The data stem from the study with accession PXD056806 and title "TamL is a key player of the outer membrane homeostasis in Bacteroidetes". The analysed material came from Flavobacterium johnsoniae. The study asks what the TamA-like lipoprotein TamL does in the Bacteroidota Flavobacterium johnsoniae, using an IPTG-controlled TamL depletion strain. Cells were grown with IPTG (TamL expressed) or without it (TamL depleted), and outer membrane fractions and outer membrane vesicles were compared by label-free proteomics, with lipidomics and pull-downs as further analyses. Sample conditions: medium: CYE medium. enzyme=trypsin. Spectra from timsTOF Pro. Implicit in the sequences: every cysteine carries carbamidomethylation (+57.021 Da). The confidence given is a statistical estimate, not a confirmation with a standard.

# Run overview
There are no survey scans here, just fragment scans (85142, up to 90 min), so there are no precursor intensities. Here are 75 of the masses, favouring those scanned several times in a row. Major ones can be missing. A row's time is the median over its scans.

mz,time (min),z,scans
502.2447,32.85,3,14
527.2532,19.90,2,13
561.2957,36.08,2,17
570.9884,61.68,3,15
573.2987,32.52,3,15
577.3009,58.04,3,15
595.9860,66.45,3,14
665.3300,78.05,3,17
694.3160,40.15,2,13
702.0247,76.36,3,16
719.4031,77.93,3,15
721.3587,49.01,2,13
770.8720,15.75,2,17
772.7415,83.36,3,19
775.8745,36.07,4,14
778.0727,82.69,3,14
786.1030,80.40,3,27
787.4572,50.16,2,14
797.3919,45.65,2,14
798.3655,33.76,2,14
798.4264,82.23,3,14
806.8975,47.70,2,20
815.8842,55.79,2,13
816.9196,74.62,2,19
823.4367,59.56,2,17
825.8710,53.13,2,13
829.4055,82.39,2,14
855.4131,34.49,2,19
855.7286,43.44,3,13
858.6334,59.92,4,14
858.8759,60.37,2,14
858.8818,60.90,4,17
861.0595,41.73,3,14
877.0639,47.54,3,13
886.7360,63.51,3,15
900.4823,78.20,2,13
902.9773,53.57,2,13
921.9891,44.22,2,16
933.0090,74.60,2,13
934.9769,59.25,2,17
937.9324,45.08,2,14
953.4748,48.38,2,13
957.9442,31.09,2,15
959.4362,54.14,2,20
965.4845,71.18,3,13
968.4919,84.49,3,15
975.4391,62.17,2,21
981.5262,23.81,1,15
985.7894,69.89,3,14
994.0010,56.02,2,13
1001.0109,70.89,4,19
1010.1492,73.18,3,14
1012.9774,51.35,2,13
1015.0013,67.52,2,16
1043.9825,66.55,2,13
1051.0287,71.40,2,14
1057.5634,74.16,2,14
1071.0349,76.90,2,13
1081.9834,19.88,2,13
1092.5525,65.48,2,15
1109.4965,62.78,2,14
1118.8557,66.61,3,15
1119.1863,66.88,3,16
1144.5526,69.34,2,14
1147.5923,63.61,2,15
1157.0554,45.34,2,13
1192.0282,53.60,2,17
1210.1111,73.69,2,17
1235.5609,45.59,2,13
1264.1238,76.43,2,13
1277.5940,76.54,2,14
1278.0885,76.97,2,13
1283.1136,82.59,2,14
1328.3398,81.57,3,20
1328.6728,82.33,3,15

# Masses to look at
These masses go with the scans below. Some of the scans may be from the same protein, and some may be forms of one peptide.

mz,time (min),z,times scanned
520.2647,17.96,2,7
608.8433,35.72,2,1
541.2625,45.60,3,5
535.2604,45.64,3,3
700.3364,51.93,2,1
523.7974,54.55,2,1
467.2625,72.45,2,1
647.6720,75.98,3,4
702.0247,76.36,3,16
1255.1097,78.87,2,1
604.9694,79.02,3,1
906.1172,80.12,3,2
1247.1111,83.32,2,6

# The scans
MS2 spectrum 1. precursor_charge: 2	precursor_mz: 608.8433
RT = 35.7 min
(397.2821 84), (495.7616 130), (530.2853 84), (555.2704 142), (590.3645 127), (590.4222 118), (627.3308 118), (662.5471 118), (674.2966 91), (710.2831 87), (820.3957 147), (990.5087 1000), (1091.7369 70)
Rank 1: IILGDLSDKDK [low]
Source protein: Circadian clock protein KaiB (BKM63_19460, A0A1J7C362), if the peptide is right
Fragment assignments:
990.5087 y9
820.3957 y7
495.7616 y9^2
397.2821 b4

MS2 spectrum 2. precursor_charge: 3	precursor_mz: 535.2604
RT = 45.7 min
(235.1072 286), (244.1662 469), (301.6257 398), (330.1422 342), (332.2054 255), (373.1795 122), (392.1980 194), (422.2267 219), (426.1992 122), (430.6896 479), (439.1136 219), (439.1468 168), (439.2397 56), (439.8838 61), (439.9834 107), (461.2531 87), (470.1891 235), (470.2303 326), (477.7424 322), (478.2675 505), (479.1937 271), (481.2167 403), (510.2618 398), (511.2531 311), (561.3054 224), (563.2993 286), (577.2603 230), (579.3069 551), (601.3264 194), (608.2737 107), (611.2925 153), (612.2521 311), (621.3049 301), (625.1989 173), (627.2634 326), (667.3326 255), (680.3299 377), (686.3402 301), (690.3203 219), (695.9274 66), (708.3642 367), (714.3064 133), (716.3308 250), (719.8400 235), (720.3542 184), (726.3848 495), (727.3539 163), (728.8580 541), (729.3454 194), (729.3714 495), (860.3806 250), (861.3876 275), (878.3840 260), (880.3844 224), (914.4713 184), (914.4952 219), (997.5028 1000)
Rank 1: FSEDKT(-18.01)STFTFSPK [medium] / FSEDKTST(-18.01)FTFSPK [very low] / FSEDKTS(-18.01)TFTFSPK [very low]
The doubt is over which residue is modified.
Source protein: Outer membrane protein beta-barrel domain-containing protein (SAMN05444388_101417, O30488)
Fragment assignments for the first candidate:
997.5028 y9
579.3069 y5
728.8580 y13^2
478.2675 y4
726.3848 y6
430.6896 b8-18^2
244.1662 y2
708.3642 y6-18
235.1072 b2
563.2993 y10^2
861.3876 b8-18 M+1
878.3840 b8
860.3806 b8-18
719.8400 y13-18^2
561.3054 y5-18
690.3203 b6
729.3454 b13^2
914.4713 y8

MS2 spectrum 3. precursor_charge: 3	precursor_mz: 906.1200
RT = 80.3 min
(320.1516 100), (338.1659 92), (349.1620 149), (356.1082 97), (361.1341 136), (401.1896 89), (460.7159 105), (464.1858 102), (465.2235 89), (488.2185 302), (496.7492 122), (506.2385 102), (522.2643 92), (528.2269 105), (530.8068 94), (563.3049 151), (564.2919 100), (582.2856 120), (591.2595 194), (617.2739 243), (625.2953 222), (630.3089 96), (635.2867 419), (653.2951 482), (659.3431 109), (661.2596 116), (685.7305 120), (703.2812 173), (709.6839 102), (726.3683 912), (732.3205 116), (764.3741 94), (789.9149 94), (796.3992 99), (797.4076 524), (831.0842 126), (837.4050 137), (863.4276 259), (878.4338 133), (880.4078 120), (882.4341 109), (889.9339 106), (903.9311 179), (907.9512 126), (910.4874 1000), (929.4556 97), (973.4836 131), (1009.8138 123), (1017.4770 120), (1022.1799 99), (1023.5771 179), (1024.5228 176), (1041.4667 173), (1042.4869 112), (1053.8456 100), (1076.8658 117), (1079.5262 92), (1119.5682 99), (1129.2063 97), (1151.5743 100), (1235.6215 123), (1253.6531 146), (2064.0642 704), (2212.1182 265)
Rank 1: AVM(+15.99)TSFPQLSTGDIDNIIAYTSEVK [fairly high]
Source protein: Quinol:cytochrome c oxidoreductase pentaheme cytochrome subunit (SAMN05444388_101281, A0A1M6RBX4)
Fragment assignments:
910.4874 y8
726.3683 y6
2064.0642 y19
797.4076 y7
653.2951 b6
635.2867 b6-18
488.2185 b5-18
863.4276 y16^2
1023.5771 y9
563.3049 y5
361.1341 int(STGD)
973.4836 b9-18
1235.6215 y11-17
401.1896 b4-18

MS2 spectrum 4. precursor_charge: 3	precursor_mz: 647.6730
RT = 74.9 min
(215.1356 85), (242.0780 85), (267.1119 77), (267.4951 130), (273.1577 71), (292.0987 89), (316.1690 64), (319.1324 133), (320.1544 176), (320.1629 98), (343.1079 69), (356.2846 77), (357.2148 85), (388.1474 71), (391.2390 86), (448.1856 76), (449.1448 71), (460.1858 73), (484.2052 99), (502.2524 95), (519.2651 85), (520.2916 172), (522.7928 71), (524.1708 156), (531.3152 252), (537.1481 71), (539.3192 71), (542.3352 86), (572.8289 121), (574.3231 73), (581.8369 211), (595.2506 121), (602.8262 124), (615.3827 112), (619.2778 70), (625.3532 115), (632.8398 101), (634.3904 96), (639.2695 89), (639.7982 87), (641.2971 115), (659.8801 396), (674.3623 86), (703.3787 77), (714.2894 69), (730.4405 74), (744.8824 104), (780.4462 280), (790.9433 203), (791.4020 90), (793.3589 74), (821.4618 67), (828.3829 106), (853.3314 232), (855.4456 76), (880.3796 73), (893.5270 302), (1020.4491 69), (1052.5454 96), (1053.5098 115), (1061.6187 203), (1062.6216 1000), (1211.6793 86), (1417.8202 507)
Rank 1: GDGMYVGVTPALFINMKK [fairly high]
Source protein: Outer membrane protein beta-barrel domain-containing protein (SAMN05444388_101417, O30488)
Fragment assignments:
1417.8202 y13
659.8801 y12^2
893.5270 y7
780.4462 y6
531.3152 y9^2
581.8369 y10^2
790.9433 y14^2
1061.6187 y9
520.2916 y4
572.8289 y10-18^2
320.1629 int(YVG)
542.3352 int(PALFI)
357.2148 int(VGVT)
880.3796 b9
522.7928 y9-17^2
343.1079 b4-18

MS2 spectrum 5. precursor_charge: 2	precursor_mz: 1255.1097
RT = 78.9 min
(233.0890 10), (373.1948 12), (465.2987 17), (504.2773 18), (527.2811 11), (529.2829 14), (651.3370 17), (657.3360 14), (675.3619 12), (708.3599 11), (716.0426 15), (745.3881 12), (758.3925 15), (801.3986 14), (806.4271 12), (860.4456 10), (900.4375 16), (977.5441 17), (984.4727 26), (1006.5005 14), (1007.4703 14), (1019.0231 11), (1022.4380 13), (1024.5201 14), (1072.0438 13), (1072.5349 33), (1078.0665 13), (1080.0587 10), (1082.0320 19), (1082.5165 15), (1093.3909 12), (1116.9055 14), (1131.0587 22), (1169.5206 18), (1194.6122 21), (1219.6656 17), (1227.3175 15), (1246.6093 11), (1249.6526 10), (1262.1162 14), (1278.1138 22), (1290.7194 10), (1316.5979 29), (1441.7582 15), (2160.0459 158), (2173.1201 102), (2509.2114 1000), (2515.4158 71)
Rank 1: YSVPLSQTFAVFADM(+15.99)GAGFQTQK [fairly high]
Source protein: Outer membrane protein beta-barrel domain-containing protein (SAMN05444388_101417, O30488)
Fragment assignments:
2509.2114 precursor
2160.0459 y20
1316.5979 y12
504.2773 y4
1169.5206 y11
651.3370 y5
1006.5005 b9-17
1246.6093 precursor-17^2
708.3599 y6
233.0890 b2-18

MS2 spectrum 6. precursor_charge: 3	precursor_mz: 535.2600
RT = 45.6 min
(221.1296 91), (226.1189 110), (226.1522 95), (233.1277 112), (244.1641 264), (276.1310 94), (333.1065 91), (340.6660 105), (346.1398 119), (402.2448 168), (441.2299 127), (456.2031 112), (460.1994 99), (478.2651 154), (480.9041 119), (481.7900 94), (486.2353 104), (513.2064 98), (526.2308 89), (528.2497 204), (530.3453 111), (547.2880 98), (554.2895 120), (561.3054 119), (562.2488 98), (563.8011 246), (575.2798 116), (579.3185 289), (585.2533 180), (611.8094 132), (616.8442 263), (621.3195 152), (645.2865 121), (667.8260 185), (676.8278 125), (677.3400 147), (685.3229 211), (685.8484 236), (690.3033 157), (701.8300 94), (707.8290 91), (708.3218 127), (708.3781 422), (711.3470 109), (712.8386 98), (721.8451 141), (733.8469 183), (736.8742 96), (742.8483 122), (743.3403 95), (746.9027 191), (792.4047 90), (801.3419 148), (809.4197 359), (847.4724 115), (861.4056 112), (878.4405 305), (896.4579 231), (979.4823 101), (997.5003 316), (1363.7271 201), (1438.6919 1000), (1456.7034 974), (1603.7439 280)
Rank 1: FSEDKTSTFT(-18.01)FSPK [low] / FSEDKTST(-18.01)FTFSPK [very low]
The doubt is over which residue is modified.
Source protein: Outer membrane protein beta-barrel domain-containing protein (SAMN05444388_101417, O30488), if the peptide is right
Fragment assignments for the first candidate:
1438.6919 y13-18
1456.7034 y13
708.3781 y6
809.4197 y7
997.5003 y9
878.4405 y8-18
244.1641 y2
896.4579 y8
685.3229 y12^2
690.3033 b6-18
478.2651 y4
611.8094 y11-18^2
708.3218 b6
676.8278 y12-17^2
554.2895 y10-18^2
346.1398 b3-18
561.3054 y5
486.2353 y13^3
979.4823 y9-18
792.4047 y7-17

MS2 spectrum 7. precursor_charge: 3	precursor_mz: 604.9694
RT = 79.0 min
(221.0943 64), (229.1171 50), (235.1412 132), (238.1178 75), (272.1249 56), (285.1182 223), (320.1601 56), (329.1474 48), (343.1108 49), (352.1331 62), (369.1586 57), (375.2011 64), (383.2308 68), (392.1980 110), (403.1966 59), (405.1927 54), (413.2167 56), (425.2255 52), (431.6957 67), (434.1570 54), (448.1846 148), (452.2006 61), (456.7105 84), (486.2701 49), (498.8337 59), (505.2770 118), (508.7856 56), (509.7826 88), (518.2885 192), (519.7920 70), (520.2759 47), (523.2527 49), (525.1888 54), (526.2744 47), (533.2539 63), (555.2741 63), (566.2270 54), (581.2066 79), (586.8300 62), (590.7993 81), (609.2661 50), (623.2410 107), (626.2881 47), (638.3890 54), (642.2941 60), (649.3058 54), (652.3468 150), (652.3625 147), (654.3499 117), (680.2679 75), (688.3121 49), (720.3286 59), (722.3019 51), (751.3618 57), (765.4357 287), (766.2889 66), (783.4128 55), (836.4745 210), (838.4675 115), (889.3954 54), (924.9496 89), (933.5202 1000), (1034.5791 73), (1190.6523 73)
Rank 1: GDGMYVGVTPALFINMK [high]
Source protein: Outer membrane protein beta-barrel domain-containing protein (SAMN05444388_101417, O30488)
Fragment assignments:
933.5202 y8
765.4357 y6
836.4745 y7
652.3468 y5
505.2770 y4
392.1980 y3
623.2410 b6
680.2679 b7
1034.5791 y9
1190.6523 y11
383.2308 int(TPAL)
375.2011 int(FIN)
352.1331 int(GMY)
586.8300 y11-18^2
320.1601 int(YVG)
508.7856 y9-18^2
783.4128 y14-18^2
343.1108 b4-18

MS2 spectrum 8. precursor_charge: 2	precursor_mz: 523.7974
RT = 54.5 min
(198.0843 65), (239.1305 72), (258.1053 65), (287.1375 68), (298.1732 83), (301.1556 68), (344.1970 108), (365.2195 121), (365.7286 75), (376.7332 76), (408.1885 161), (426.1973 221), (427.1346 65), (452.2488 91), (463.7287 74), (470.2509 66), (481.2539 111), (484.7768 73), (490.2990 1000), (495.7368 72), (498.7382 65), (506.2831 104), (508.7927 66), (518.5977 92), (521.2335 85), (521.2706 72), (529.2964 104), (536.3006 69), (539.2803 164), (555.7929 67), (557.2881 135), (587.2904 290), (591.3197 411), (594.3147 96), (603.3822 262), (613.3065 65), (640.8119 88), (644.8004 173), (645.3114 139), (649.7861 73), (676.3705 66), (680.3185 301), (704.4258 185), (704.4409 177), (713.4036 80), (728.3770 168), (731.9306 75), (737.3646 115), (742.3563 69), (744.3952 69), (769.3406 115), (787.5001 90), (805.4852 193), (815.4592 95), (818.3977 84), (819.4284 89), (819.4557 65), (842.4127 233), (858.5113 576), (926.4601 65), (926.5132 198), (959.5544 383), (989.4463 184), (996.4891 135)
Rank 1: ST(-18.01)ATTIPFVK [very low] / STAT(-18.01)TIPFVK [very low] / S(-18.01)TATTIPFVK [very low]
The doubt is over which residue is modified.
Source protein: Phospho-N-acetylmuramoyl-pentapeptide-transferase (mraY, A5FIY0), if the peptide is right
Fragment assignments for the first candidate:
490.2990 y4
858.5113 y8-18
959.5544 y9
603.3822 y5
426.1973 b5-18
805.4852 y7
704.4409 y6
539.2803 b6-18
557.2881 b6
344.1970 int(PFV)
529.2964 a6

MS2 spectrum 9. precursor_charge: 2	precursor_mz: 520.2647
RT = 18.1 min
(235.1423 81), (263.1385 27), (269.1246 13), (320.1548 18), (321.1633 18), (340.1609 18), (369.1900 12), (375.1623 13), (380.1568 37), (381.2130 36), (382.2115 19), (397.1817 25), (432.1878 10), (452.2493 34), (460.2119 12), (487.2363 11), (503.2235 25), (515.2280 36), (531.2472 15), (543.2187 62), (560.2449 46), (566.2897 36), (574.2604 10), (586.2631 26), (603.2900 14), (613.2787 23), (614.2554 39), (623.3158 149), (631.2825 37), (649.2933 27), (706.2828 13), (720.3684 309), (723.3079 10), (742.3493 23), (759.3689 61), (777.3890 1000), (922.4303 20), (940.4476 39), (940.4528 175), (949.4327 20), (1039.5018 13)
Rank 1: VYGPGNAYAK [high]
Source protein: Outer membrane protein beta-barrel domain-containing protein (SAMN05444388_101417, O30488)
Fragment assignments:
777.3890 y8
720.3684 y7
940.4528 y9
623.3158 y6
235.1423 a2
566.2897 y5
381.2130 y3
452.2493 y4
263.1385 b2
503.2235 int(PGNAY)
340.1609 int(PGNA)
269.1246 int(PGN)
574.2604 int(PGNAYA)

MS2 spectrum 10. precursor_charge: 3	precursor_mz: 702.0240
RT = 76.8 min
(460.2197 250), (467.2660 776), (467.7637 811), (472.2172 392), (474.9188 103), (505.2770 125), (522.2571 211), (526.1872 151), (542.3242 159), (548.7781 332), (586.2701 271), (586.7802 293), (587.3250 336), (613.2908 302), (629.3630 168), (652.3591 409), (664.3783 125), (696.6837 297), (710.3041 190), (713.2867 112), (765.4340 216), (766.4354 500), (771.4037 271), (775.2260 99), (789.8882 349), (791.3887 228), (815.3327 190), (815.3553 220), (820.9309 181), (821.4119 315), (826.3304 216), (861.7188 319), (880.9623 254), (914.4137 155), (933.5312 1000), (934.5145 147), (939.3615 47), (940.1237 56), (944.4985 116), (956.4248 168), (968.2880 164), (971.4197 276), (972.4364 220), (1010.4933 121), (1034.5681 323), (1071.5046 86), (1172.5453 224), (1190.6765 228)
Compared with scan 7, the neutral mass is about 291.16 Da heavier. Recurring here: that scan's y4, y5, y6, y8, y9 and y11. Shifted by that mass: that scan's b6 to 914.4137 (b8 here), b7 to 971.4197 (b9 here).
Rank 1: YKGDGMYVGVTPALFINMK [high]
Source protein: Outer membrane protein beta-barrel domain-containing protein (SAMN05444388_101417, O30488)
Fragment assignments:
933.5312 y8
467.7637 y8^2 M+1
467.2660 y8^2
652.3591 y5
587.3250 y11-17^2
1034.5681 y9
971.4197 b9
586.2701 b11^2
791.3887 b15-18^2
1190.6765 y11
765.4340 y6
815.3327 b7
820.9309 y15^2
914.4137 b8
505.2770 y4

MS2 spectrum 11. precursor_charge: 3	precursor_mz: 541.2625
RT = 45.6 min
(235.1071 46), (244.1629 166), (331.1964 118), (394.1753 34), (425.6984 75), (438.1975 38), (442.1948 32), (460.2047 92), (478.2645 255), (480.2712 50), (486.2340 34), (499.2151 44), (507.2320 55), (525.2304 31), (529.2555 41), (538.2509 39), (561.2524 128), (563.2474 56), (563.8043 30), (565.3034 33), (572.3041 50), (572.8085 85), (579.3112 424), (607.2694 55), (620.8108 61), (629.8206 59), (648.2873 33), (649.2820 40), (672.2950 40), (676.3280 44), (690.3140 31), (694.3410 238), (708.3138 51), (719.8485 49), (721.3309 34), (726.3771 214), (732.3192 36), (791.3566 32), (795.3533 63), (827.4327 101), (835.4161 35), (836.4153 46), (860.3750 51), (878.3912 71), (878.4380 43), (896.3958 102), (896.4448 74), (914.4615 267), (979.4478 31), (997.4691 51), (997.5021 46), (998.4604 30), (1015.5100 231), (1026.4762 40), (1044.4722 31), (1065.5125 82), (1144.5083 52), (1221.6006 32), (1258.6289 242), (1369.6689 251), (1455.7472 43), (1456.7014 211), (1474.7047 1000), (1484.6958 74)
Rank 1: FSEDKTSTFTFSPK [high]
Source protein: Outer membrane protein beta-barrel domain-containing protein (SAMN05444388_101417, O30488)
Fragment assignments:
1474.7047 y13
579.3112 y5
914.4615 y8
478.2645 y4
1369.6689 y12-18
1258.6289 y11
694.3410 y12^2
1015.5100 y9
726.3771 y6
1456.7014 y13-18
244.1629 y2
331.1964 y3
896.3958 b8
827.4327 y7
460.2047 int(SEDK)
896.4448 y8-18
878.3912 b8-18
795.3533 b7
620.8108 y11-18^2
629.8206 y11^2
607.2694 b5
1144.5083 b10
708.3138 b6
572.3041 y10^2
235.1071 b2
997.5021 y9-18
690.3140 b6-18

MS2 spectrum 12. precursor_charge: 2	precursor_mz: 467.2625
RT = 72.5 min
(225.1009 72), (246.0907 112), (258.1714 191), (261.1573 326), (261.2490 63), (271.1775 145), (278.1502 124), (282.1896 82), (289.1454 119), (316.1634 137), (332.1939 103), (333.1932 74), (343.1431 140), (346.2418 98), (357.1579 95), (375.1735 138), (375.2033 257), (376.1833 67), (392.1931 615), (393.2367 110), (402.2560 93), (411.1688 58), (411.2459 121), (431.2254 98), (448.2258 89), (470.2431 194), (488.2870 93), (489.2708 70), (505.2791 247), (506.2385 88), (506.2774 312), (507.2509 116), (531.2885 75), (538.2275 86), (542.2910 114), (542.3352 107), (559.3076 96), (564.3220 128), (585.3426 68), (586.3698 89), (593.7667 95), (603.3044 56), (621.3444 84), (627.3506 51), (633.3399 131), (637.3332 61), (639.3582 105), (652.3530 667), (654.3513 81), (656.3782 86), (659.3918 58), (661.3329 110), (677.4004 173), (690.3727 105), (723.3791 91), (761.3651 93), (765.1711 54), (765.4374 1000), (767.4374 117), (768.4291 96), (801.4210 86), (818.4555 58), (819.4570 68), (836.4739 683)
Relative to scan 7, this peptide measures about 879.38 Da lighter. The peaks in common include that scan's y3, y4, y5, y6 and y7.
Rank 1: PALFINMK [high]
Source protein: Outer membrane protein beta-barrel domain-containing protein (SAMN05444388_101417, O30488)
Fragment assignments:
765.4374 y6
836.4739 y7
652.3530 y5
392.1931 y3
375.2033 int(FIN)
505.2791 y4
375.1735 y3-17
278.1502 y2
411.2459 b4-18
246.0907 int(NM)
542.3352 b5
639.3582 b6-17
488.2870 int(LFIN)
656.3782 b6
819.4570 y7-17

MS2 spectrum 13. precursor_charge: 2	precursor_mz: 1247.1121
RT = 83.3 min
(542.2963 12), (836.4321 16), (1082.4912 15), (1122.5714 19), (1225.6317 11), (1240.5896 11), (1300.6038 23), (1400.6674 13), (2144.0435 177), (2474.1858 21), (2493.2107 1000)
Rank 1: YSVPLSQTFAVFADMGAGFQTQK [low]
Source protein: Outer membrane protein beta-barrel domain-containing protein (SAMN05444388_101417, O30488), if the peptide is right
Fragment assignments:
2493.2107 precursor
2144.0435 y20
1300.6038 y12
836.4321 y8
1082.4912 y10
542.2963 b5-18

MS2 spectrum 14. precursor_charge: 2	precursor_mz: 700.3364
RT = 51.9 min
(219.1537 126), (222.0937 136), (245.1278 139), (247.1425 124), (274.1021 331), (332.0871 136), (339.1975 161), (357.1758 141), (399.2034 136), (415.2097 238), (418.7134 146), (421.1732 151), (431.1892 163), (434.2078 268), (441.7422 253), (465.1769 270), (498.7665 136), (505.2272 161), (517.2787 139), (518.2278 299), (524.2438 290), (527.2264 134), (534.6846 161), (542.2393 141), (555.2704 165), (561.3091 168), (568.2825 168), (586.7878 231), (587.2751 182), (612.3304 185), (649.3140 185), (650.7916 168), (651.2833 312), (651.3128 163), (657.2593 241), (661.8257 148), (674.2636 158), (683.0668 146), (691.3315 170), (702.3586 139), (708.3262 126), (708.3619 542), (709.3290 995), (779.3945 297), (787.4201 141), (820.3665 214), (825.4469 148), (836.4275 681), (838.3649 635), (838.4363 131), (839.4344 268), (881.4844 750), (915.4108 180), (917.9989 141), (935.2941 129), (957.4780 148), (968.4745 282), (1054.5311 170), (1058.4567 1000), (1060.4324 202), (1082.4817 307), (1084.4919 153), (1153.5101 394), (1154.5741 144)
Rank 1: VFADMGAGFQTQK [high]
Source protein: Outer membrane protein beta-barrel domain-containing protein (SAMN05444388_101417, O30488)
Fragment assignments:
836.4275 y8
708.3619 y6
1153.5101 y11
1082.4817 y10
779.3945 y7
691.3315 precursor-18^2
650.7916 y12^2
418.7134 y8^2
247.1425 b2

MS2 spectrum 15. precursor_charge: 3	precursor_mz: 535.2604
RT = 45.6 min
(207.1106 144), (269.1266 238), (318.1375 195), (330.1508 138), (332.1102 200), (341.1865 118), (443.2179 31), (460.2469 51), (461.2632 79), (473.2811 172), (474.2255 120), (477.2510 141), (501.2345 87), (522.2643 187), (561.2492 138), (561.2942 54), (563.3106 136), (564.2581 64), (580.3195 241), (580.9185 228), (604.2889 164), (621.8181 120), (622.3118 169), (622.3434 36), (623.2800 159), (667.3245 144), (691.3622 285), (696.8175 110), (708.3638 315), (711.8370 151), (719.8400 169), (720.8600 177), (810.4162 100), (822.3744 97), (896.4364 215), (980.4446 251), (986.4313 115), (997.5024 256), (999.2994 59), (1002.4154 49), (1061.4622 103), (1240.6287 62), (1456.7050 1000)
Against scan 11, the neutral mass is about 18.01 Da lighter. Shifted by that mass: scan 11's y4 to 460.2469, y5 to 561.2942, y6 to 708.3638, y8 to 896.4364, y9 to 997.5024.
Rank 1: FSEDKTSTFTFS(-18.01)PK [medium] / FSEDKTSTFT(-18.01)FSPK [very low]
The doubt is over which residue is modified.
Source protein: Outer membrane protein beta-barrel domain-containing protein (SAMN05444388_101417, O30488)
Fragment assignments for the first candidate:
1456.7050 y13
708.3638 y6
997.5024 y9
896.4364 y8
332.1102 int(SED)
719.8400 y13-18^2
207.1106 a2
563.3106 y10^2
564.2581 b10-17^2
1240.6287 y11
561.2942 y5
460.2469 y4

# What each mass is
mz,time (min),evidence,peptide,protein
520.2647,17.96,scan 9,VYGPGNAYAK,Outer membrane protein beta-barrel domain-containing protein (O30488)
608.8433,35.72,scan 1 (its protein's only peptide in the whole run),IILGDLSDKDK (uncertain),"Circadian clock protein KaiB (A0A1J7C362), if the peptide is right (rests on one peptide)"
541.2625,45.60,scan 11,FSEDKTSTFTFSPK,Outer membrane protein beta-barrel domain-containing protein (O30488)
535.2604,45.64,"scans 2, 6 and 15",FSEDKT(-18.01)STFTFSPK (site uncertain),Outer membrane protein beta-barrel domain-containing protein (O30488)
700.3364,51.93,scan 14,VFADMGAGFQTQK,Outer membrane protein beta-barrel domain-containing protein (O30488)
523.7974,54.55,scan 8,ST(-18.01)ATTIPFVK (only a guess),"mraY, if the peptide is right"
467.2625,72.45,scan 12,PALFINMK,Outer membrane protein beta-barrel domain-containing protein (O30488)
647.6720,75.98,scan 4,GDGMYVGVTPALFINMKK,Outer membrane protein beta-barrel domain-containing protein (O30488)
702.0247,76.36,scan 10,YKGDGMYVGVTPALFINMK,Outer membrane protein beta-barrel domain-containing protein (O30488)
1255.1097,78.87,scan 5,YSVPLSQTFAVFADM(+15.99)GAGFQTQK,Outer membrane protein beta-barrel domain-containing protein (O30488)
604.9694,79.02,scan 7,GDGMYVGVTPALFINMK,Outer membrane protein beta-barrel domain-containing protein (O30488)
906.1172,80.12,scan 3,AVM(+15.99)TSFPQLSTGDIDNIIAYTSEVK,Quinol:cytochrome c oxidoreductase pentaheme cytochrome subunit (A0A1M6RBX4)
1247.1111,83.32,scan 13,YSVPLSQTFAVFADMGAGFQTQK (uncertain),"Outer membrane protein beta-barrel domain-containing protein (O30488), if the peptide is right"

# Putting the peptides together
- Scans 2, 4, 5, 7, 9, 10, 11, 12, 14 and 15: 8 peptides of Outer membrane protein beta-barrel domain-containing protein (SAMN05444388_101417, O30488). These scans cover residues 40-53, 96-118 and 121-150 of its 194 residues. Scans 6 and 13 may belong here too.